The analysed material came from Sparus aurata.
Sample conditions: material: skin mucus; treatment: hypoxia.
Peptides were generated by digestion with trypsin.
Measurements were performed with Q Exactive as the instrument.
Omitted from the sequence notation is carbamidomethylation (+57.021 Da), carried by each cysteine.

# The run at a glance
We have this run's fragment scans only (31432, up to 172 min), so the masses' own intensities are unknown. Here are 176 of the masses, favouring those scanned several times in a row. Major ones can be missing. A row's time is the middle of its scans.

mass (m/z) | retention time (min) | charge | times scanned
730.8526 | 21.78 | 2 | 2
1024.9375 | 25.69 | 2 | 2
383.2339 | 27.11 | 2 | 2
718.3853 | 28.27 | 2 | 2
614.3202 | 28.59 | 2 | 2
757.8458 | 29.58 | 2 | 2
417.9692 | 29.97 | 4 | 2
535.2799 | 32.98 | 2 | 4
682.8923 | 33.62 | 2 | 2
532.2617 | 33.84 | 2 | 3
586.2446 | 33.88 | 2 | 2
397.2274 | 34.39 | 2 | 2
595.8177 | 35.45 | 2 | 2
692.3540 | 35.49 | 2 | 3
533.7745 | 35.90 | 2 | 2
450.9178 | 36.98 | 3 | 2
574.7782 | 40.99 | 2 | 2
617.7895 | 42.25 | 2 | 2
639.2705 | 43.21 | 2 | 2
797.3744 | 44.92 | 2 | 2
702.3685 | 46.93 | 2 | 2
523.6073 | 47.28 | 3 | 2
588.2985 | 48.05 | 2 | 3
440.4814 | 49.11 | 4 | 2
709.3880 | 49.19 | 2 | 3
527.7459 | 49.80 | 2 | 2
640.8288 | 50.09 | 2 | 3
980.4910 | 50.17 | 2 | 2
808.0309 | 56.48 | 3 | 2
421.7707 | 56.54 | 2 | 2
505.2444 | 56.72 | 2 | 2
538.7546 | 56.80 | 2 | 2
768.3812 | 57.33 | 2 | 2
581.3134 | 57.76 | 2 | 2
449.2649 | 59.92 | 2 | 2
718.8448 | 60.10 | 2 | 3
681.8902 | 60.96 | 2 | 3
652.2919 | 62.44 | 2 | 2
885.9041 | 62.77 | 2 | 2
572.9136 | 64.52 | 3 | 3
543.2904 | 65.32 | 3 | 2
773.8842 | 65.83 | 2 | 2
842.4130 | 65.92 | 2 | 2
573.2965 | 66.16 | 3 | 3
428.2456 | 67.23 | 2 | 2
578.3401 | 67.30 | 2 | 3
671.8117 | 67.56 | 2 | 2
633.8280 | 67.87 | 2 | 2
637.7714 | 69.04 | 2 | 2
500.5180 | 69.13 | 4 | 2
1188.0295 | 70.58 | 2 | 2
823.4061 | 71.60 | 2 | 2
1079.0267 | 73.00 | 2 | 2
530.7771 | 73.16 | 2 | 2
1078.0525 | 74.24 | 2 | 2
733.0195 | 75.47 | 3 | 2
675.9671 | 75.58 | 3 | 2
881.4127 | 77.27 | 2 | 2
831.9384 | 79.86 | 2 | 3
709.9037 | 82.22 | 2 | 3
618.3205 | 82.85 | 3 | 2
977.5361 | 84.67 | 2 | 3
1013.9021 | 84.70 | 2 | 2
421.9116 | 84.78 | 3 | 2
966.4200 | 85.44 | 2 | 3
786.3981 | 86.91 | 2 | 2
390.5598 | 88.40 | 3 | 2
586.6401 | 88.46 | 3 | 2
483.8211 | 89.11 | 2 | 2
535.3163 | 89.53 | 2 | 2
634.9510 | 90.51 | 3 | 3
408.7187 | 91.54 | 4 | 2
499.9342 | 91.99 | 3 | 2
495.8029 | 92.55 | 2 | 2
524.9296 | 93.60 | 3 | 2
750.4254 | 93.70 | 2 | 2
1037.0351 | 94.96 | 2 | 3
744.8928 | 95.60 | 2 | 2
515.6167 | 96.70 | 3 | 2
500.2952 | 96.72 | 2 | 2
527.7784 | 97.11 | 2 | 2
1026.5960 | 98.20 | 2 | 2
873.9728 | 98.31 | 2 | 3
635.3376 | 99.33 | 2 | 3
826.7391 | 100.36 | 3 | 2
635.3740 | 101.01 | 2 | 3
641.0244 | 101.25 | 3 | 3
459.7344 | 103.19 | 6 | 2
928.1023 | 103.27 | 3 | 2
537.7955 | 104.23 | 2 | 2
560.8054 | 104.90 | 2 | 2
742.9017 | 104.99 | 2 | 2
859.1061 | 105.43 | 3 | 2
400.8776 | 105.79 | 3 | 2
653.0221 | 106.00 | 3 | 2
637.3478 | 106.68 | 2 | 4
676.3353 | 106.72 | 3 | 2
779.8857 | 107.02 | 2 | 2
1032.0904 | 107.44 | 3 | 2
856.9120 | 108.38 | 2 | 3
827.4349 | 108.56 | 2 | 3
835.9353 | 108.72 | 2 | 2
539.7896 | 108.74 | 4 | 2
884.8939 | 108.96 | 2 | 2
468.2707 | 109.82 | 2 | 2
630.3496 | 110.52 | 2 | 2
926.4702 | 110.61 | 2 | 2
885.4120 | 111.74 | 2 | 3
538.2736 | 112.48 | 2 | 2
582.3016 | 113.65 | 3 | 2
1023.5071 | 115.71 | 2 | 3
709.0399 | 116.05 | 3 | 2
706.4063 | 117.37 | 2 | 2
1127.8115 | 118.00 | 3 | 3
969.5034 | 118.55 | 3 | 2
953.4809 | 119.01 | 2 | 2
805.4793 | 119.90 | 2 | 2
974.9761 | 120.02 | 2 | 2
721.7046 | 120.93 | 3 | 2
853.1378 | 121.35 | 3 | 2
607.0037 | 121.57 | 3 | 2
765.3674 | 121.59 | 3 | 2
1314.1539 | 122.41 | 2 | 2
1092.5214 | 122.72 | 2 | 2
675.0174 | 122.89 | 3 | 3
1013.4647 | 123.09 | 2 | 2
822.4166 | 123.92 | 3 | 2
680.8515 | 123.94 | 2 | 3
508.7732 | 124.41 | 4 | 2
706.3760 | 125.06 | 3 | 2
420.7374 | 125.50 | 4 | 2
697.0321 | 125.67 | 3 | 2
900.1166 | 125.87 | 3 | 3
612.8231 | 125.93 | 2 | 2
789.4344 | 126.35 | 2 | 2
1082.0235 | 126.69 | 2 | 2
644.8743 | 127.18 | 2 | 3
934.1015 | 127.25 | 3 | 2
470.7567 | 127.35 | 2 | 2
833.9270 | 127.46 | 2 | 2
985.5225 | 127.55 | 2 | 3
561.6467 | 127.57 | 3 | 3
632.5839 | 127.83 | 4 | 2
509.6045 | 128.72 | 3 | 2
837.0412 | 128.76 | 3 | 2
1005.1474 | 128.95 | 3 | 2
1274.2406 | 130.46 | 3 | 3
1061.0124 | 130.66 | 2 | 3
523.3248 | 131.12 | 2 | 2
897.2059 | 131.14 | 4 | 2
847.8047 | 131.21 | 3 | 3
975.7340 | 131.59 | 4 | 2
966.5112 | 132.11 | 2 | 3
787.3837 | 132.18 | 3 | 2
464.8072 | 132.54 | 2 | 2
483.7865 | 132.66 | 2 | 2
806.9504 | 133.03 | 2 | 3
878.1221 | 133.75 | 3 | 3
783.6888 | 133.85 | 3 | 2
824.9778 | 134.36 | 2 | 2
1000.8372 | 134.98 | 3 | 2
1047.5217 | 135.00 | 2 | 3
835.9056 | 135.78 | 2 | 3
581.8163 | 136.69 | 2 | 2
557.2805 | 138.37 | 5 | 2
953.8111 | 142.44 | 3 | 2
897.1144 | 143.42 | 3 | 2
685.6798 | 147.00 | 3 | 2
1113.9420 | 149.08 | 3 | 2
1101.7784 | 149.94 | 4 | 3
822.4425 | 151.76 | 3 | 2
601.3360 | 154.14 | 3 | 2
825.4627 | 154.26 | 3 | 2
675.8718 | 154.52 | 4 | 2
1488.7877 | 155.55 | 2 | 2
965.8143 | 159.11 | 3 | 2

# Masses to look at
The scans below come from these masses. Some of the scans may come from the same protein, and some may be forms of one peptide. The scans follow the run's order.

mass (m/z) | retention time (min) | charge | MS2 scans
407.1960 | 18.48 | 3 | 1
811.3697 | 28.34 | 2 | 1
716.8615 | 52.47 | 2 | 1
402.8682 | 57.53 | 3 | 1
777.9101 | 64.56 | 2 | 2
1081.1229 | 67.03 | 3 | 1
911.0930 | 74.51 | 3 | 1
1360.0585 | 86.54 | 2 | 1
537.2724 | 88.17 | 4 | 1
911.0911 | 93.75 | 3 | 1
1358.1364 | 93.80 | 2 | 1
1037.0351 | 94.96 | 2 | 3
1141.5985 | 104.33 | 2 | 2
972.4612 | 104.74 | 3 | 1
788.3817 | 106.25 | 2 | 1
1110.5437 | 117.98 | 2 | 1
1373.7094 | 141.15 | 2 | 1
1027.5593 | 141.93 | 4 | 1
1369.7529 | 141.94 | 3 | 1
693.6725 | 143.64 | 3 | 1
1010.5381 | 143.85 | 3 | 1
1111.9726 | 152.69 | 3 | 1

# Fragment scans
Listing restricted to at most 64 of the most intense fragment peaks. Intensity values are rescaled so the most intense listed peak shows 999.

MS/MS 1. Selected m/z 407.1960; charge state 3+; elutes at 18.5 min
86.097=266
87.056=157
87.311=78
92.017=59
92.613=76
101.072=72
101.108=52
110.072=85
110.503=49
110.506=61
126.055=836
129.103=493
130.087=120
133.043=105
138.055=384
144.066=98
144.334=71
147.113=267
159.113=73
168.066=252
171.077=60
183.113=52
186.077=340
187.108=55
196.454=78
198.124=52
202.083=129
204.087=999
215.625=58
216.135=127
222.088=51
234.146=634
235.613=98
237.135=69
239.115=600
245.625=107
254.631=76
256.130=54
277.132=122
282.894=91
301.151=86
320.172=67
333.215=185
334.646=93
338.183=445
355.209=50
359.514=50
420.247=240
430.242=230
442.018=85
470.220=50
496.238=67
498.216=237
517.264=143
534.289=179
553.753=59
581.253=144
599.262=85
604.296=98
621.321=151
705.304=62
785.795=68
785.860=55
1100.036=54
Marked peaks: 87.056 is imm. N | 101.108 is imm. K | 110.072 is imm. H | 129.103 is y1-18 | 130.087 is y1-17 | 133.043 is imm. C(cam) | 147.113 is y1 | 216.135 is y2-18 | 234.146 is y2 | 239.115 is b2 | 301.151 is internal NSV | 320.172 is b3-18 | 333.215 is y3 | 334.646 is b6-18^2 | 338.183 is b3 | 420.247 is y4 | 470.220 is a4 | 498.216 is b4 | 517.264 is y5-17 | 534.289 is y5 | 581.253 is b5-18 | 599.262 is b5 | 604.296 is y6-17 | 621.321 is y6
Rank 1: THVCTSNSVSK, almost certain

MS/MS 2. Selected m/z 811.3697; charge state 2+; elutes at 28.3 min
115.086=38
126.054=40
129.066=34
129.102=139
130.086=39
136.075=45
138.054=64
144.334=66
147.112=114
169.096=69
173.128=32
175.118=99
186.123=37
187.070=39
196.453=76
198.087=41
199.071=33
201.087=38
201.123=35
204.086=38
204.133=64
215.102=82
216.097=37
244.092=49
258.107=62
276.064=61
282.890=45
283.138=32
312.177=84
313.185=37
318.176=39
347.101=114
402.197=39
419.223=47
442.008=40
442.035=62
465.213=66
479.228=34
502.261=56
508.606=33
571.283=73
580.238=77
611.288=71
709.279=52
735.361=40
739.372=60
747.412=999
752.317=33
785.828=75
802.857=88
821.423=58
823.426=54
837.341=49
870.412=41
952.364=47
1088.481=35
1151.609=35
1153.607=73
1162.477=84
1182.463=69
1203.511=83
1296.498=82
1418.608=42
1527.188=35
Marked peaks: 129.102 is a2 | 130.086 is y1-17 | 147.112 is y1 | 186.123 is y2-18 | 204.133 is y2 | 318.176 is y3 | 402.197 is y4-17 | 419.223 is y4 | 479.228 is b9^2 | 571.283 is b5 | 739.372 is b7 | 752.317 is y7 | 802.857 is prec-17^2 | 870.412 is b8 | 1088.481 is b10 | 1162.477 is y11-18 | 1203.511 is b11 | 1418.608 is b13
Rank 1: VGREEPAMSMDTNGK, almost certain
Likely also present: VDINTEDQEDGTCK (2+), giving 215.102 is b2 | 465.213 is y4 | 580.238 is y5 | 709.279 is y6 | 837.341 is y7 | 952.364 is y8 | 1296.498 is y11

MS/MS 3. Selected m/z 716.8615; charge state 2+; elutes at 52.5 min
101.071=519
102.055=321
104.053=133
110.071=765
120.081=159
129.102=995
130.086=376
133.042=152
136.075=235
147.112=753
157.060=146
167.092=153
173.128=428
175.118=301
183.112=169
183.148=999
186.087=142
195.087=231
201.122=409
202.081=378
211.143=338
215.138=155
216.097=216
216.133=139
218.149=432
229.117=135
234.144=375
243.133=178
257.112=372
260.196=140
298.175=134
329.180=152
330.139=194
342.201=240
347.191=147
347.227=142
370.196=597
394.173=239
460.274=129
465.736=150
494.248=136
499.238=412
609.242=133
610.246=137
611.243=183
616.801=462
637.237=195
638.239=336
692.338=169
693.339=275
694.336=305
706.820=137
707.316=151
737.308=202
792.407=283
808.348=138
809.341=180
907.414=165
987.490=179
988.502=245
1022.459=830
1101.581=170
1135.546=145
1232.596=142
Marked peaks: 102.055 is imm. E | 129.102 is y1-18 | 130.086 is y1-17 | 147.112 is y1 | 173.128 is a2 | 183.112 is b2-18 | 201.122 is b2 | 216.133 is y2-18 | 234.144 is y2 | 298.175 is b3 | 347.227 is y3 | 616.801 is y11^2 | 1022.459 is y9 | 1135.546 is y10 | 1232.596 is y11
Rank 1: SIPISEENTDLSK, almost certain

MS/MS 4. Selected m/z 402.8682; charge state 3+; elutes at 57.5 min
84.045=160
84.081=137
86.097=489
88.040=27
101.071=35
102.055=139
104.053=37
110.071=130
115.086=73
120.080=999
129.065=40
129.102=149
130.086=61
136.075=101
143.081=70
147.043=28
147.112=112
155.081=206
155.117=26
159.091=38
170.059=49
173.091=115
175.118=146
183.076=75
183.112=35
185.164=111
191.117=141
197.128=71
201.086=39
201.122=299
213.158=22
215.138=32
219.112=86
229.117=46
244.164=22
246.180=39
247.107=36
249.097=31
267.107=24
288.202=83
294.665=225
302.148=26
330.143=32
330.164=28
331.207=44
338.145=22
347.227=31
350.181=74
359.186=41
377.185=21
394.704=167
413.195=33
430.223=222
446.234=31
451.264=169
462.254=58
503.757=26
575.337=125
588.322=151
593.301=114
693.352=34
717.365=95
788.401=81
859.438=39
Marked peaks: 84.045 is imm. E-18 | 86.097 is imm. L/I | 102.055 is a1 | 110.071 is imm. H | 115.086 is internal AA-28 | 120.080 is imm. F | 136.075 is imm. Y | 143.081 is internal AA | 173.091 is a2 | 175.118 is y1 | 183.076 is b2-18 | 191.117 is internal AF-28 | 201.086 is b2 | 219.112 is internal AF | 249.097 is internal EH-18 | 267.107 is internal EH | 288.202 is y2 | 294.665 is y4^2 | 330.143 is b3-18 | 338.145 is internal AEH | 350.181 is y5-18^2 | 359.186 is y5^2 | 394.704 is y6^2 | 430.223 is y7^2 | 451.264 is y3 | 503.757 is y8^2 | 588.322 is y4 | 717.365 is y5 | 788.401 is y6 | 859.438 is y7
Rank 1: EAFAAEHYLR, almost certain

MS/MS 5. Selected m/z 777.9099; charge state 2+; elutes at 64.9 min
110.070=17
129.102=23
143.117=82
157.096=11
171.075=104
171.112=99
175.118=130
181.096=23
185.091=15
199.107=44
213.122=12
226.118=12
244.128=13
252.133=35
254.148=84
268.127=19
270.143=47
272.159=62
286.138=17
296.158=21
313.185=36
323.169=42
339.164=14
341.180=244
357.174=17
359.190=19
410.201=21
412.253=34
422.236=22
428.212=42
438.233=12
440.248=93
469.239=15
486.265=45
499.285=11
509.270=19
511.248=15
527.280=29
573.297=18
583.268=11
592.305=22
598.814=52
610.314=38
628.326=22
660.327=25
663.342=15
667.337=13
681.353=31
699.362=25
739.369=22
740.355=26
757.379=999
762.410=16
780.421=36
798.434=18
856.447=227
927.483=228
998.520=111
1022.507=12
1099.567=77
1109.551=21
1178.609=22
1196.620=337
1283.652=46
Marked peaks: 143.117 is a2 | 157.096 is internal SP-28 | 171.112 is b2 | 175.118 is y1 | 181.096 is internal PT-18 | 185.091 is internal SP | 199.107 is internal PT | 226.118 is internal TAA-18 | 244.128 is internal TAA | 252.133 is internal PTA-18 | 254.148 is b3-18 | 268.127 is internal TSP-18 | 270.143 is internal PTA | 272.159 is b3 | 286.138 is internal TSP | 341.180 is b4-18 | 357.174 is internal SPTA | 359.190 is b4 | 438.233 is b5-18 | 440.248 is internal PTAAV | 469.239 is y4-17 | 486.265 is y4 | 573.297 is y5 | 583.268 is internal PSSPVD | 598.814 is y12^2 | 610.314 is b7-18 | 628.326 is b7 | 660.327 is y6 | 681.353 is b8-18 | 699.362 is b8 | 739.369 is y7-18 | 740.355 is y7-17 | 757.379 is y7 | 780.421 is b9-18 | 798.434 is b9 | 856.447 is y8 | 927.483 is y9 | 998.520 is y10 | 1099.567 is y11 | 1178.609 is y12-18 | 1196.620 is y12 | 1283.652 is y13
Rank 1: GLTSPTAAVPSSPVDR, almost certain

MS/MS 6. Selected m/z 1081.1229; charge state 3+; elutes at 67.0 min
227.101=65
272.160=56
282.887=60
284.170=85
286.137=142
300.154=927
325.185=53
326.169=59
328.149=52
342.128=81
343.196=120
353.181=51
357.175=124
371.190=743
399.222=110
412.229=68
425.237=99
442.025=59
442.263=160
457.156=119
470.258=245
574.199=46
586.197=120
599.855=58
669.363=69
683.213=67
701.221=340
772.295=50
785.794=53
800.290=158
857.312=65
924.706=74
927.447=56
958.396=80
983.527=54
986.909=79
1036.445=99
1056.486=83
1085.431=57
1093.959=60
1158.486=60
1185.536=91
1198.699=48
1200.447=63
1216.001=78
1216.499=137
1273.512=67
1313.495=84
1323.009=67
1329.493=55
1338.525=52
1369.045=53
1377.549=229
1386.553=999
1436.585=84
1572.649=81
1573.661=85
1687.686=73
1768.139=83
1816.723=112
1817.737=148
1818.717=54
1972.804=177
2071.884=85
Marked peaks: 227.101 is internal PE | 272.160 is a3 | 284.170 is y2 | 286.137 is internal GVE | 300.154 is b3 | 326.169 is internal VPE | 342.128 is internal PED | 343.196 is a4 | 353.181 is b4-18 | 371.190 is b4 | 399.222 is internal DLAV | 412.229 is y3 | 442.263 is a5 | 457.156 is internal PEDD | 470.258 is b5 | 586.197 is internal PEDDE | 669.363 is y5 | 701.221 is internal PEDDED | 927.447 is y7 | 958.396 is y15^2 | 986.909 is y16^2 | 1036.445 is y17^2 | 1056.486 is y8 | 1093.959 is y18^2 | 1158.486 is y19^2 | 1185.536 is y9 | 1216.001 is y20^2 | 1216.499 is y20^2 isotope | 1273.512 is y21^2 | 1377.549 is y23-18^2 | 1386.553 is y23^2 | 1572.649 is y12 | 1573.661 is y12 isotope | 1687.686 is y13 | 1816.723 is y14 | 1817.737 is y14 isotope | 1972.804 is y16 | 2071.884 is y17
Rank 1: ADLAVPEDDEDVGVEDEEEEEEEKEQHK, almost certain

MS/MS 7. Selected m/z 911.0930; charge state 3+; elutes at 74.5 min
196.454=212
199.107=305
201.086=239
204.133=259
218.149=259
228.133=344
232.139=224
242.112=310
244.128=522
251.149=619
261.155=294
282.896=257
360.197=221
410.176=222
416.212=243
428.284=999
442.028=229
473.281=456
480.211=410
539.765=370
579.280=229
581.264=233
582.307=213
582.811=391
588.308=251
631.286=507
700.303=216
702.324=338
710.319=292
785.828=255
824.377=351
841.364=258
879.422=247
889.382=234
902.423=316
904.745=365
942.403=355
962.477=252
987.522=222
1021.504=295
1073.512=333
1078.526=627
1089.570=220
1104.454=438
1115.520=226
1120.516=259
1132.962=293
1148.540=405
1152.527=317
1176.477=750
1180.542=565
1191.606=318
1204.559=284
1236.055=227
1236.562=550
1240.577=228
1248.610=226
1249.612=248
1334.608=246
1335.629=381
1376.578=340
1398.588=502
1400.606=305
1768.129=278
Marked peaks: 204.133 is y2 | 244.128 is b3 | 416.212 is y4-64 | 480.211 is y4 | 579.280 is y5 | 710.319 is y6 | 824.377 is b10-17 | 841.364 is y7 | 889.382 is y17^2 | 942.403 is y8 | 1148.540 is y24-64^2 | 1180.542 is y24^2 | 1236.055 is y25-17^2 | 1236.562 is y25-17^2 isotope | 1334.608 is y13-64 | 1398.588 is y13
Rank 1: SGVQGGGANLIHAGNPSGSQTMMVM(ox)EGK, highly likely

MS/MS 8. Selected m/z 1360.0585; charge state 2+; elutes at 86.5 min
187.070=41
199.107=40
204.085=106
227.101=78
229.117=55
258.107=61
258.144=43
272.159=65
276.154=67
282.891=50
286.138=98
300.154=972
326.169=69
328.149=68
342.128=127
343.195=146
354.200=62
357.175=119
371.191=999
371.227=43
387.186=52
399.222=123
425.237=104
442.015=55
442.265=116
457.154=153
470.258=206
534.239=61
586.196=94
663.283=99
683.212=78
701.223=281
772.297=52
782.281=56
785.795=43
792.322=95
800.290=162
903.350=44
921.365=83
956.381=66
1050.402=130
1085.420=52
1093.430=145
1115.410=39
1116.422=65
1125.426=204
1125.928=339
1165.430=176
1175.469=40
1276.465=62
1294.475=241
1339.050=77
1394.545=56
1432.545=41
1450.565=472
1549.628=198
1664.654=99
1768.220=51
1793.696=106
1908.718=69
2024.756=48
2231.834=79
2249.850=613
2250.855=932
Compared with scan 6, this peptide measures about 522.24 Da lighter. Recurring here: scan 6's b3, b4 and b5. Shifted by that mass: that scan's y8 to 534.239 (y4 here), y9 to 663.283 (y5 here), y12 to 1050.402 (y8 here), y13 to 1165.430 (y9 here), y14 to 1294.475 (y10 here).
Marked peaks: 187.070 is b2 | 199.107 is internal PE-28 | 227.101 is internal PE | 229.117 is internal DL | 258.144 is y2-18 | 272.159 is a3 | 276.154 is y2 | 286.138 is internal GVE | 300.154 is b3 | 326.169 is internal VPE | 342.128 is internal PED | 343.195 is a4 | 371.191 is b4 | 387.186 is y3-18 | 399.222 is internal DLAV | 442.265 is a5 | 457.154 is internal PEDD | 470.258 is b5 | 534.239 is y4 | 586.196 is internal PEDDE | 663.283 is y5 | 701.223 is internal PEDDED | 792.322 is y6 | 903.350 is y7-18 | 921.365 is y7 | 1050.402 is y8 | 1116.422 is y19-18^2 | 1125.426 is y19^2 | 1125.928 is y19^2 isotope | 1165.430 is y9 | 1276.465 is y10-18 | 1294.475 is y10 | 1432.545 is y12-18 | 1450.565 is y12 | 1549.628 is y13 | 1664.654 is y14 | 1793.696 is y15 | 1908.718 is y16 | 2231.834 is y19-18 | 2249.850 is y19 | 2250.855 is y19 isotope
Rank 1: ADLAVPEDDEDVGVEDEEEEEEEK, almost certain

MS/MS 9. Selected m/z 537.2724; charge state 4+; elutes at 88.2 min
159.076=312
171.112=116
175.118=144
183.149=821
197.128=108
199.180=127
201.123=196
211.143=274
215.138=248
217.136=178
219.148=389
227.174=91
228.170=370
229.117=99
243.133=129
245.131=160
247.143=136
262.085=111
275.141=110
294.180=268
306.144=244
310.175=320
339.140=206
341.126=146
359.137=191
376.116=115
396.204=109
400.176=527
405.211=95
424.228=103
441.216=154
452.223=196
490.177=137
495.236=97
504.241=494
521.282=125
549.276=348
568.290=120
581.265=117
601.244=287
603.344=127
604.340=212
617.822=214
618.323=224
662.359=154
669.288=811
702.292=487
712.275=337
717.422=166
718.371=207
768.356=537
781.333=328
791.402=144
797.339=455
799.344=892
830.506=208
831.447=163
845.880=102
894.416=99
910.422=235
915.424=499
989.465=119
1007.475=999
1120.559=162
Marked peaks: 211.143 is b2-17 | 228.170 is b2 | 310.175 is y2 | 339.140 is internal SGGH | 341.126 is internal PTC-18 | 359.137 is internal PTC | 400.176 is y6^2 | 441.216 is y3 | 490.177 is internal PTCM | 549.276 is internal PISGGH | 601.244 is y4 | 617.822 is b12^2 | 618.323 is b12^2 isotope | 702.292 is y5 | 781.333 is y6-18 | 799.344 is y6 | 845.880 is y15-18^2 | 894.416 is y7-18
Rank 1: VKPISGGHIETDLPTCMYK, highly likely
Likely also present: SAFVMDEFK (2+), giving 159.076 is b2 | 294.180 is y2 | 306.144 is b3 | 405.211 is b4 | 669.288 is y5 | 768.356 is y6 | 915.424 is y7

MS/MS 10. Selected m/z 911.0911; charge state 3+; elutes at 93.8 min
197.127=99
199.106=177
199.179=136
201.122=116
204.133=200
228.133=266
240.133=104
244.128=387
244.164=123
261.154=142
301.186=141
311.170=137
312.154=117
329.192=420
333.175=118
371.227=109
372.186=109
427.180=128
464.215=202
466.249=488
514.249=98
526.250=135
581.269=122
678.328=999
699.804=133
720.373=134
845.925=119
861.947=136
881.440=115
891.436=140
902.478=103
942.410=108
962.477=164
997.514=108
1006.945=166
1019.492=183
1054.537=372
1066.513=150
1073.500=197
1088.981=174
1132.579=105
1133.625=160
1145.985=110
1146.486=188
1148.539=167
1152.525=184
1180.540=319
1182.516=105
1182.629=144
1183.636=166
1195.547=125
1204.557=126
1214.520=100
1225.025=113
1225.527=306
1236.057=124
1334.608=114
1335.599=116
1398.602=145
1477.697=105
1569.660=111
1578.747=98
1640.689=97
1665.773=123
Marked peaks: 204.133 is y2 | 244.128 is b3 | 333.175 is y3 | 372.186 is b4 | 464.215 is y4 | 699.804 is y13^2 | 942.410 is y8 | 1148.539 is y24-64^2 | 1180.540 is y24^2 | 1214.520 is y11 | 1236.057 is y25-17^2 | 1334.608 is y13-64 | 1398.602 is y13 | 1569.660 is y15 | 1640.689 is y16
Rank 1: SGVQGGGANLIHAGNPSGSQTM(ox)MVMEGK, about even / SGVQGGGANLIHAGNPSGSQTMM(ox)VMEGK, about even

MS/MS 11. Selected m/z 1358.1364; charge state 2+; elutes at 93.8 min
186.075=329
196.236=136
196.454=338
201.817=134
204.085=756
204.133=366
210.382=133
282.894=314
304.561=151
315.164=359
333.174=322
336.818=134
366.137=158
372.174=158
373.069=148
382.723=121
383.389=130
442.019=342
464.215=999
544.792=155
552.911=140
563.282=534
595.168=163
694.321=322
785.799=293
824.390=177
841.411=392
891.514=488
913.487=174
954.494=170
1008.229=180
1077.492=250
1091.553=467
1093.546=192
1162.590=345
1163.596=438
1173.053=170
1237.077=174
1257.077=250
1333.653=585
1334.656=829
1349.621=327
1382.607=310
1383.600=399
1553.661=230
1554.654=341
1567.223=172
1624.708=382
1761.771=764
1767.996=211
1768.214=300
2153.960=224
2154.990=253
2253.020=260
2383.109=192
Against scan 7, the neutral mass is about 16.00 Da lighter. Recurring here: scan 7's y2. Shifted by that mass: that scan's y4 to 464.215, y5 to 563.282, y6 to 694.321, y13 to 1382.607.
Marked peaks: 204.133 is y2 | 315.164 is y3-18 | 333.174 is y3 | 464.215 is y4 | 563.282 is y5 | 694.321 is y6 | 824.390 is b10-17 | 841.411 is b10 | 954.494 is b11 | 1091.553 is b12 | 1162.590 is b13 | 1163.596 is b13 isotope | 1333.653 is b15 | 1334.656 is b15 isotope | 1349.621 is prec-17^2 | 1382.607 is y13 | 1383.600 is y13 isotope | 1553.661 is y15 | 1554.654 is y15 isotope | 1624.708 is y16 | 1761.771 is y17 | 2154.990 is y21-18
Rank 1: SGVQGGGANLIHAGNPSGSQTMMVMEGK, highly likely

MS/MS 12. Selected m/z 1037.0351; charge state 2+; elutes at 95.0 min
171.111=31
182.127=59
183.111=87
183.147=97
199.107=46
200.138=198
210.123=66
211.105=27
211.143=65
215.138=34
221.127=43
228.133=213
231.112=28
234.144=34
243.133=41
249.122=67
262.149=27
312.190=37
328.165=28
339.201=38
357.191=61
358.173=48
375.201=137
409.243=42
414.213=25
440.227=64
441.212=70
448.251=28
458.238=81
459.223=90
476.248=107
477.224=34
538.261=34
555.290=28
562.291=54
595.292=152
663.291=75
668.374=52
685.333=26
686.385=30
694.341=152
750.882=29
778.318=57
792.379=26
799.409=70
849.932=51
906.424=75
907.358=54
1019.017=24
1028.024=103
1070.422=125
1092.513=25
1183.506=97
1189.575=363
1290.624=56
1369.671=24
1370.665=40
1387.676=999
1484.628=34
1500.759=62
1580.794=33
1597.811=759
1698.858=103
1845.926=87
Marked peaks: 171.111 is internal TP-28 | 183.147 is internal PL-28 | 199.107 is internal TP | 200.138 is a2 | 210.123 is b2-18 | 211.105 is b2-17 | 211.143 is internal PL | 221.127 is internal FT-28 | 228.133 is b2 | 231.112 is internal FT-18 | 249.122 is internal FT | 262.149 is y2 | 312.190 is internal TPL | 357.191 is b3-18 | 358.173 is b3-17 | 375.201 is b3 | 409.243 is internal TPLP | 448.251 is y4 | 458.238 is b4-18 | 459.223 is b4-17 | 476.248 is b4 | 555.290 is b5-18 | 562.291 is y5 | 595.292 is y11^2 | 668.374 is b6-18 | 685.333 is y13-18^2 | 686.385 is b6 | 694.341 is y13^2 | 750.882 is y14^2 | 792.379 is y7 | 799.409 is y15^2 | 849.932 is y16^2 | 906.424 is y8 | 1028.024 is prec-18^2 | 1092.513 is y10 | 1189.575 is y11 | 1290.624 is y12 | 1369.671 is y13-18 | 1387.676 is y13 | 1500.759 is y14 | 1580.794 is y15-17 | 1597.811 is y15 | 1698.858 is y16 | 1845.926 is y17
Rank 1: QVFTPLPTPSVNTENSVSR, almost certain

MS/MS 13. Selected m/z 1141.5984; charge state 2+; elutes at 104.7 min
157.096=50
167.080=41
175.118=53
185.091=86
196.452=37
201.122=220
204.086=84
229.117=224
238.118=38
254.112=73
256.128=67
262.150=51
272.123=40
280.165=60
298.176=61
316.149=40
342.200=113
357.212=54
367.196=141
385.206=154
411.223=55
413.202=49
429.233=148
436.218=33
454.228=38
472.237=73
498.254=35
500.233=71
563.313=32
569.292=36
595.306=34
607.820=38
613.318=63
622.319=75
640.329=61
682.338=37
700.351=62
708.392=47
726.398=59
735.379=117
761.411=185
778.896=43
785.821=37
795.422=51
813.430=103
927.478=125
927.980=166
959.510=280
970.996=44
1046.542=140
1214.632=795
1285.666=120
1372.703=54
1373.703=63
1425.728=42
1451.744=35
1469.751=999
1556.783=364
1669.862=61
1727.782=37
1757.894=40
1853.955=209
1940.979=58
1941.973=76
Marked peaks: 157.096 is internal SP-28 | 167.080 is internal SP-18 | 175.118 is y1 | 185.091 is internal SP | 201.122 is a2 | 229.117 is b2 | 238.118 is internal PSA-18 | 254.112 is internal SPS-18 | 256.128 is internal PSA | 262.150 is y2 | 272.123 is internal SPS | 280.165 is internal ISP-18 | 298.176 is internal ISP | 342.200 is b3 | 385.206 is internal ISPS | 411.223 is b4-18 | 429.233 is b4 | 454.228 is internal PASPT | 563.313 is y5 | 569.292 is internal PSLSPS | 595.306 is b6-18 | 607.820 is y12^2 | 613.318 is b6 | 708.392 is b7-18 | 726.398 is b7 | 735.379 is y15^2 | 761.411 is y7 | 778.896 is y16^2 | 795.422 is b8-18 | 813.430 is b8 | 927.478 is y19^2 | 927.980 is y19^2 isotope | 959.510 is y9 | 970.996 is y20^2 | 1046.542 is y10 | 1214.632 is y12 | 1285.666 is y13 | 1372.703 is y14 | 1373.703 is y14 isotope | 1451.744 is y15-18 | 1469.751 is y15 | 1556.783 is y16 | 1669.862 is y17 | 1853.955 is y19 | 1940.979 is y20 | 1941.973 is y20 isotope
Rank 1: DIISPSLSPSAPASPTPTSTLSR, almost certain

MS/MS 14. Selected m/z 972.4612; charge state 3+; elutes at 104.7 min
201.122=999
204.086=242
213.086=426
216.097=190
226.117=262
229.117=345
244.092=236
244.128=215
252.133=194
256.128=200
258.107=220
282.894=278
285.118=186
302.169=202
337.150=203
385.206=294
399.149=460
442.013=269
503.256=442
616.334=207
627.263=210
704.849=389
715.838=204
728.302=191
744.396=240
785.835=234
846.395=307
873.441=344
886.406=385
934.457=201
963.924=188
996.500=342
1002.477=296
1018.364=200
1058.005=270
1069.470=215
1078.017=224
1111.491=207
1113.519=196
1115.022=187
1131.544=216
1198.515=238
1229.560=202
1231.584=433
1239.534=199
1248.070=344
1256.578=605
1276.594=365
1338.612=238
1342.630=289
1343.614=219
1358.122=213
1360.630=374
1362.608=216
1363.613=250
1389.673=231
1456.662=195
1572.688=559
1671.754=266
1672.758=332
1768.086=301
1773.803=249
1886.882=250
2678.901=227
Marked peaks: 201.122 is b2 | 302.169 is b3 | 385.206 is b4-18 | 399.149 is internal PDAD | 627.263 is internal PDADLD | 934.457 is y18-18^2 | 1058.005 is b21^2 | 1111.491 is y10 | 1115.022 is y21^2 | 1198.515 is y11 | 1248.070 is y24-17^2 | 1256.578 is y24^2 | 1572.688 is y15 | 1671.754 is y16 | 1672.758 is y16 isotope
Rank 1: TVTTPDADLDLTVSSSLSSHSCSSATFK with an M+1 precursor, highly likely

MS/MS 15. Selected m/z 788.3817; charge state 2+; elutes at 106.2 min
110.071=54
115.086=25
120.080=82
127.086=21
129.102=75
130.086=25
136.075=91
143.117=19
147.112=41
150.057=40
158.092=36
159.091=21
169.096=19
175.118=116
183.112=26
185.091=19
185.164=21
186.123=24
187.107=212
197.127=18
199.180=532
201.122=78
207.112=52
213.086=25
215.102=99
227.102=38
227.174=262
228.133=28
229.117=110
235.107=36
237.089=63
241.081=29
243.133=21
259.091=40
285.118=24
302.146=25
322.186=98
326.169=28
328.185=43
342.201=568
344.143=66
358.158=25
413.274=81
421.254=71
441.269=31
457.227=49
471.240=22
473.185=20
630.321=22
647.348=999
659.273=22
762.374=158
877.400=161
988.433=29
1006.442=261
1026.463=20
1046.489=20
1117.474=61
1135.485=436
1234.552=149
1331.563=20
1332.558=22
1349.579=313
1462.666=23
Marked peaks: 120.080 is imm. F | 158.092 is y1-17 | 175.118 is y1 | 185.091 is internal DP-28 | 187.107 is internal DV-28 | 199.180 is a2 | 201.122 is internal LD-28 | 213.086 is internal DP | 215.102 is internal DV | 227.102 is internal PE | 227.174 is b2 | 229.117 is internal LD | 241.081 is internal EE-18 | 259.091 is internal EE | 322.186 is y2 | 326.169 is internal PEV | 328.185 is internal LDV | 342.201 is b3 | 344.143 is internal DVE | 358.158 is internal VEE | 413.274 is a4 | 421.254 is y3 | 441.269 is b4 | 457.227 is internal LDVE | 473.185 is internal DVEE | 630.321 is y5-17 | 647.348 is y5 | 762.374 is y6 | 877.400 is y7 | 988.433 is y8-18 | 1006.442 is y8 | 1026.463 is b9 | 1117.474 is y9-18 | 1135.485 is y9 | 1234.552 is y10 | 1331.563 is y11-18 | 1332.558 is y11-17 | 1349.579 is y11 | 1462.666 is y12
Rank 1: LLDVEEDDPEVFR, almost certain

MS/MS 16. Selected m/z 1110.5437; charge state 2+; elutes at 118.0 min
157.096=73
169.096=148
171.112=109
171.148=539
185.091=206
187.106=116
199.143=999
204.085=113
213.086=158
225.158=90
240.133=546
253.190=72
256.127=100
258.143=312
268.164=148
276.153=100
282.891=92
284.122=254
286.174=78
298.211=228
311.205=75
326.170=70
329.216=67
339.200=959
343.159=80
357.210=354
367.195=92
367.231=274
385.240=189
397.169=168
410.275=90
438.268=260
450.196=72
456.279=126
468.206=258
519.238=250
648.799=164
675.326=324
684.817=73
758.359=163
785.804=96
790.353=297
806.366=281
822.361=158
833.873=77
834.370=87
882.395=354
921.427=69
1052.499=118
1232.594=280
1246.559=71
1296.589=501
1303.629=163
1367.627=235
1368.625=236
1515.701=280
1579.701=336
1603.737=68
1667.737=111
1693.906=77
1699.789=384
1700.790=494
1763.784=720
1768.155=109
Marked peaks: 157.096 is internal GV | 169.096 is internal AP | 171.148 is a2 | 185.091 is internal PS | 187.106 is internal VS | 199.143 is b2 | 213.086 is internal PD | 256.127 is internal SAP | 258.143 is y2-18 | 268.164 is internal VVS-18 | 276.153 is y2 | 284.122 is internal PDA | 286.174 is internal VVS | 298.211 is b3 | 343.159 is internal VNE | 357.210 is internal VVSA | 367.231 is b4-18 | 385.240 is b4 | 397.169 is internal PSPD | 438.268 is b5-18 | 456.279 is b5 | 468.206 is internal PSPDA | 519.238 is y4 | 648.799 is y11^2 | 675.326 is y6 | 758.359 is y14-64^2 | 790.353 is y14^2 | 806.366 is y7 | 833.873 is y15^2 | 834.370 is y15^2 isotope | 882.395 is y16^2 | 1052.499 is y9 | 1232.594 is y11-64 | 1296.589 is y11 | 1303.629 is y12-64 | 1367.627 is y12 | 1368.625 is y12 isotope | 1515.701 is y14-64 | 1579.701 is y14 | 1699.789 is y16-64 | 1700.790 is y16-64 isotope | 1763.784 is y16
Rank 1: VVVSAPSPDAPM(ox)FVMGVNEEK with an M+1 precursor, highly likely

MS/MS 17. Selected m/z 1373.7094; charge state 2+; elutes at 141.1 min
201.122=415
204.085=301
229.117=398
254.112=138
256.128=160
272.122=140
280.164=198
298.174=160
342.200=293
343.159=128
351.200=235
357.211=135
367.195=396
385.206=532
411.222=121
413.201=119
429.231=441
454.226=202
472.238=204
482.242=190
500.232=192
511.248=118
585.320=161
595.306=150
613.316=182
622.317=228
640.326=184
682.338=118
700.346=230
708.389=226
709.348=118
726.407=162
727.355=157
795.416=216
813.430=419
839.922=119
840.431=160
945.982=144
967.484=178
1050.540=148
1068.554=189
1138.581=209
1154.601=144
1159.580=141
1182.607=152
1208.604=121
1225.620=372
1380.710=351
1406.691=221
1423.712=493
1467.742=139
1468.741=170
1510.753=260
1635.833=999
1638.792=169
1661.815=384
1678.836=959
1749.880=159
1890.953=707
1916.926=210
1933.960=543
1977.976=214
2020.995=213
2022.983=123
Compared with scan 13, the neutral mass is about 464.22 Da heavier. The peaks in common include scan 13's b2, b3, b4, b6, b7 and b8. Shifted by that mass, divided by the ion's charge: that scan's y7 to 1225.620 (y11 here), y9 to 1423.712 (y13 here), y10 to 1510.753 (y14 here), y12 to 1678.836 (y16 here), y12^2 to 839.922 (y16^2 here).
Marked peaks: 201.122 is a2 | 229.117 is b2 | 254.112 is internal SPS-18 | 256.128 is internal PSA | 272.122 is internal SPS | 280.164 is internal ISP-18 | 298.174 is internal ISP | 342.200 is b3 | 343.159 is internal SPSA | 351.200 is y3 | 385.206 is internal ISPS | 411.222 is b4-18 | 429.231 is b4 | 454.226 is internal PASPT | 482.242 is y4 | 511.248 is internal PSAPAS | 585.320 is a6 | 595.306 is b6-18 | 613.316 is b6 | 708.389 is b7-18 | 726.407 is b7 | 795.416 is b8-18 | 813.430 is b8 | 839.922 is y16^2 | 967.484 is y19^2 | 1050.540 is b11-18 | 1068.554 is b11 | 1159.580 is y23^2 | 1208.604 is y11-17 | 1225.620 is y11 | 1406.691 is y13-17 | 1423.712 is y13 | 1510.753 is y14 | 1661.815 is y16-17 | 1678.836 is y16 | 1749.880 is y17 | 1916.926 is y19-17 | 1933.960 is y19 | 2020.995 is y20
Rank 1: DIISPSLSPSAPASPTPTSTLSR(cit)MGFK, highly likely

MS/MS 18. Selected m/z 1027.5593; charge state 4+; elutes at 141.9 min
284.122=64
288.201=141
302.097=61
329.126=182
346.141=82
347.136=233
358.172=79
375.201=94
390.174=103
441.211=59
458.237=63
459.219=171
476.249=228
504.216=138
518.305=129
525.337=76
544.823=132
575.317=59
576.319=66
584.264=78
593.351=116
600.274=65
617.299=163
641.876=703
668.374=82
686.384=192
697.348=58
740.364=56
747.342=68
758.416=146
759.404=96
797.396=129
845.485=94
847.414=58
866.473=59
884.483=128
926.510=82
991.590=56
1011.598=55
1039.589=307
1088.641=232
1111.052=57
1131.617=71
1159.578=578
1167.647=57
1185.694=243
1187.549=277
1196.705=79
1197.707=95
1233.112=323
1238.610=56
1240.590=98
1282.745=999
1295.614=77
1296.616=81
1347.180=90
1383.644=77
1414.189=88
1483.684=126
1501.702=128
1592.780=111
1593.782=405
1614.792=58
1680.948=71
Marked peaks: 358.172 is b3-17 | 375.201 is b3 | 458.237 is b4-18 | 459.219 is b4-17 | 476.249 is b4 | 525.337 is y5 | 544.823 is y10^2 | 593.351 is y11^2 | 641.876 is y12^2 | 668.374 is b6-18 | 686.384 is b6 | 866.473 is b8-18 | 884.483 is b8 | 991.590 is y9 | 1088.641 is y10 | 1185.694 is y11 | 1282.745 is y12
Rank 1: QVFTPLPTPSVN(deam)TENSVSRVVTTQQLPPPPQLQPAIPK, less likely / QVFTPLPTPSVNTEN(deam)SVSRVVTTQQLPPPPQLQPAIPK, less likely / QVFTPLPTPSVNTENSVSRVVTTQQLPPPPQLQPAIPK with an M+1 precursor, less likely

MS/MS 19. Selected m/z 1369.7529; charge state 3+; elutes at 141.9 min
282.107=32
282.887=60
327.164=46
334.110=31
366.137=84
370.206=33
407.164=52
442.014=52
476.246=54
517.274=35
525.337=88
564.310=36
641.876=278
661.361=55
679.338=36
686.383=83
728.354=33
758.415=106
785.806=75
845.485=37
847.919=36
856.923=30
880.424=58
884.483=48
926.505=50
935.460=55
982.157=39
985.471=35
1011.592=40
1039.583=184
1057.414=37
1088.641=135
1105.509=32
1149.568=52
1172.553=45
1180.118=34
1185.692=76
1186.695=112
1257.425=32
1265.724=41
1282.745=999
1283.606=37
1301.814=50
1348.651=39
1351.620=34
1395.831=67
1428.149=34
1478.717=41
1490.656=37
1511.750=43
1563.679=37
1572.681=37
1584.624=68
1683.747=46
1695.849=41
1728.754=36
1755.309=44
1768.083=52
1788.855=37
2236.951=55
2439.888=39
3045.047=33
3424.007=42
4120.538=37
Marked peaks: 370.206 is internal QQL | 476.246 is b4 | 517.274 is internal PPPPQ | 525.337 is y5 | 564.310 is internal PPQLQ | 641.876 is y12^2 | 661.361 is internal PPPQLQ | 686.383 is b6 | 884.483 is b8 | 1088.641 is y10 | 1185.692 is y11 | 1186.695 is y11 isotope | 1265.724 is y12-17 | 1282.745 is y12 | 1395.831 is y13
Rank 1: QVFTPLPTPSVNTENSVSRVVTTQQLPPPPQLQPAIPK with an M+1 precursor, about even

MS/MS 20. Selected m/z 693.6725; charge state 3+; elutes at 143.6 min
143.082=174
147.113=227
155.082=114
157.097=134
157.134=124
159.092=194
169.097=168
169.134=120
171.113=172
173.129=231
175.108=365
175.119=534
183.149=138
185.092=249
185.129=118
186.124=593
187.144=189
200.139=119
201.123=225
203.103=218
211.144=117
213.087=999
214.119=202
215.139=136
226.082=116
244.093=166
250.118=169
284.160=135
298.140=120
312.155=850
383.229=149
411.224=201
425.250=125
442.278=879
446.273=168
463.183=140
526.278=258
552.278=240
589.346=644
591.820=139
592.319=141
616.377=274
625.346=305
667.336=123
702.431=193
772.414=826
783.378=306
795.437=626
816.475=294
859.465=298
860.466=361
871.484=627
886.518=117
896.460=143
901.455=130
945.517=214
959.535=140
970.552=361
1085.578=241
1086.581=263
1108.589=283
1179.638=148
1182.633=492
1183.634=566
Marked peaks: 143.082 is b2 | 175.119 is y1 | 425.250 is y4-17 | 442.278 is y4 | 589.346 is y5 | 702.431 is y6 | 816.475 is y7 | 945.517 is y8 | 1108.589 is y9
Rank 1: AADSLADPTEYENLFPGLR, highly likely
Likely also present: TTPDVVFVFGFR (2+), giving 203.103 is b2 | 526.278 is y4 | 625.346 is y5 | 772.414 is y6 | 871.484 is y7 | 970.552 is y8 | 1085.578 is y9 | 1182.633 is y10

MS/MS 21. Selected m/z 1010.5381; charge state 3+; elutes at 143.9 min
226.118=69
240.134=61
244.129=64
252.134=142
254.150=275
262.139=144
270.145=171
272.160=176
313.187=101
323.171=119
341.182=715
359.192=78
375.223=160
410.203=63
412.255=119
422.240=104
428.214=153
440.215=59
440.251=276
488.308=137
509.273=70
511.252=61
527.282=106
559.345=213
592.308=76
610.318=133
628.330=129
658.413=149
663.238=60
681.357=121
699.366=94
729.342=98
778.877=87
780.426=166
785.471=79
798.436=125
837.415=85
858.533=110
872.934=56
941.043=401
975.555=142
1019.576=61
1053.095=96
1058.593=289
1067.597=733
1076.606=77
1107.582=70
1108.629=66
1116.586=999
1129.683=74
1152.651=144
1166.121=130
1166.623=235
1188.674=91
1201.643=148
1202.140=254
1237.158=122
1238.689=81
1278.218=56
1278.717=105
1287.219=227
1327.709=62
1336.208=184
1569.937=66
Compared with scan 5, this peptide measures about 1474.79 Da heavier. Shared peaks include that scan's b3, b4, b7, b8 and b9. Moved by the same mass, divided by the ion's charge: that scan's y12^2 to 1336.208 (y26^2 here).
Marked peaks: 244.129 is y2-18 | 252.134 is internal PTA-18 | 254.150 is b3-18 | 262.139 is y2 | 270.145 is internal PTA | 272.160 is b3 | 341.182 is b4-18 | 359.192 is b4 | 375.223 is y3 | 440.251 is internal PTAAV | 488.308 is y4 | 559.345 is y5 | 610.318 is b7-18 | 628.330 is b7 | 658.413 is y6 | 663.238 is internal PSS(ph)PVD | 681.357 is b8-18 | 699.366 is b8 | 780.426 is b9-18 | 785.471 is y15^2 | 798.436 is b9 | 858.533 is y8 | 941.043 is y18^2 | 975.555 is y19-98^2 | 1067.597 is y21-98^2 | 1107.582 is y21-18^2 | 1116.586 is y21^2 | 1129.683 is y11 | 1152.651 is y23-98^2 | 1166.121 is y22^2 | 1166.623 is y22^2 isotope | 1201.643 is y23^2 | 1202.140 is y23^2 isotope | 1237.158 is y24^2 | 1238.689 is y25-98^2 | 1287.219 is y26-98^2 | 1336.208 is y26^2 | 1569.937 is y15
Rank 1: GLTSPTAAVPSS(ph)PVDRGQVSAITVVALLDK, almost certain

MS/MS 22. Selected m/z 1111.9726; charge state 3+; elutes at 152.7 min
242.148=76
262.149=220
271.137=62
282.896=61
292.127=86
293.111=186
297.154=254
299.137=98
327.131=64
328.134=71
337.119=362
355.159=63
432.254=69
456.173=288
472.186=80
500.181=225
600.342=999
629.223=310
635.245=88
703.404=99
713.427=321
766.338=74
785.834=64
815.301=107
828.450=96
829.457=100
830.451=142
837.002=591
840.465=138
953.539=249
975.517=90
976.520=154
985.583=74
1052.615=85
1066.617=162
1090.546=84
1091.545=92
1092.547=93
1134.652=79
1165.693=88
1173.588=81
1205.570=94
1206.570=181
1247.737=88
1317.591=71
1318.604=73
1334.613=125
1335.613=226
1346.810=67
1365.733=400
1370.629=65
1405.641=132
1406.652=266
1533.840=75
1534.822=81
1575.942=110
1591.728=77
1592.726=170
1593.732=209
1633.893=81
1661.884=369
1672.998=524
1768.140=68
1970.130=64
Marked peaks: 242.148 is internal LGA | 297.154 is internal PAQ | 703.404 is y6 | 837.002 is y15^2 | 840.465 is y7 | 953.539 is b9 | 976.520 is b19-17^2 | 1052.615 is y9 | 1066.617 is b10 | 1134.652 is y21^2 | 1165.693 is y10 | 1365.733 is b13 | 1533.840 is b15 | 1575.942 is y14 | 1633.893 is a16 | 1661.884 is b16 | 1672.998 is y15
Rank 1: DLGALRDIVINANPAQPPLSLLVLHSLLSQR, highly likely

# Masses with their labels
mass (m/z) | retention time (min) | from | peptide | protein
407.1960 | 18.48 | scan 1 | THVCTSNSVSK | CAVIN2
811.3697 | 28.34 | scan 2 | VGREEPAMSMDTNGK | COPB2
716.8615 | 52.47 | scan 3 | SIPISEENTDLSK | Desmoglein-2-like (A0A671UTH7)
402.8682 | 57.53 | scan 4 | EAFAAEHYLR | COPB2
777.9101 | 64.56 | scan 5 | GLTSPTAAVPSSPVDR | CAVIN2
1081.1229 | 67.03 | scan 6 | ADLAVPEDDEDVGVEDEEEEEEEKEQHK | CAVIN2
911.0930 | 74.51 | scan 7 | SGVQGGGANLIHAGNPSGSQTMMVM(ox)EGK | Desmoglein-2-like (A0A671UTH7)
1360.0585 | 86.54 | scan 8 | ADLAVPEDDEDVGVEDEEEEEEEK | CAVIN2
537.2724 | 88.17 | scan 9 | VKPISGGHIETDLPTCMYK | AIMP2
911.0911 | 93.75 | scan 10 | SGVQGGGANLIHAGNPSGSQTM(ox)MVMEGK (site uncertain) | Desmoglein-2-like (A0A671UTH7)
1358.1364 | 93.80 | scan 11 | SGVQGGGANLIHAGNPSGSQTMMVMEGK | Desmoglein-2-like (A0A671UTH7)
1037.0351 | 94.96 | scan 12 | QVFTPLPTPSVNTENSVSR | Desmoglein-2-like (A0A671UTH7)
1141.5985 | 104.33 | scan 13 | DIISPSLSPSAPASPTPTSTLSR | CAVIN2
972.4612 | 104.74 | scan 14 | TVTTPDADLDLTVSSSLSSHSCSSATFK with an M+1 precursor | AIMP2
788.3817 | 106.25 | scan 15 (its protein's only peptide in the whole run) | LLDVEEDDPEVFR | DNAJC8 (rests on one peptide)
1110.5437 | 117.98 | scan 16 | VVVSAPSPDAPM(ox)FVMGVNEEK with an M+1 precursor | GAPDHS
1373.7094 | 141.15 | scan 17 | DIISPSLSPSAPASPTPTSTLSR(cit)MGFK | CAVIN2
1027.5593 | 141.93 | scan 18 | QVFTPLPTPSVN(deam)TENSVSRVVTTQQLPPPPQLQPAIPK (only a guess) | Desmoglein-2-like (A0A671UTH7), if the peptide is right
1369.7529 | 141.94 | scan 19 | QVFTPLPTPSVNTENSVSRVVTTQQLPPPPQLQPAIPK with an M+1 precursor (uncertain) | Desmoglein-2-like (A0A671UTH7), if the peptide is right
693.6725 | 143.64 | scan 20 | AADSLADPTEYENLFPGLR | COPB2
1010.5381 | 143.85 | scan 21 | GLTSPTAAVPSS(ph)PVDRGQVSAITVVALLDK | CAVIN2
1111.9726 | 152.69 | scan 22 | DLGALRDIVINANPAQPPLSLLVLHSLLSQR | AIMP2

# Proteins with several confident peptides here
- Scans 1, 5, 6, 8, 13, 17 and 21: 7 peptides of Caveolae associated protein 2a (CAVIN2, A0A671W2Q9). These scans cover residues 33-89, 128-138 and 423-450 of its 503 residues.
- Scans 2, 4 and 20: 3 peptides of Coatomer subunit beta' (COPB2, A0A671Z3D3). These scans cover residues 299-313 and 784-812 of its 937 residues.
- Scans 3, 7, 10, 11 and 12: 3 peptides of Desmoglein-2-like (LOC115592030, A0A671UTH7). These scans cover residues 387-399, 840-858 and 1000-1027 of its 1133 residues. Scans 18 and 19 may belong here too.
- Scans 9, 14 and 22: 3 peptides of Aminoacyl tRNA synthetase complex interacting multifunctional protein 2 (AIMP2, A0A671XE01). These scans cover residues 6-24, 78-105 and 117-147 of its 323 residues.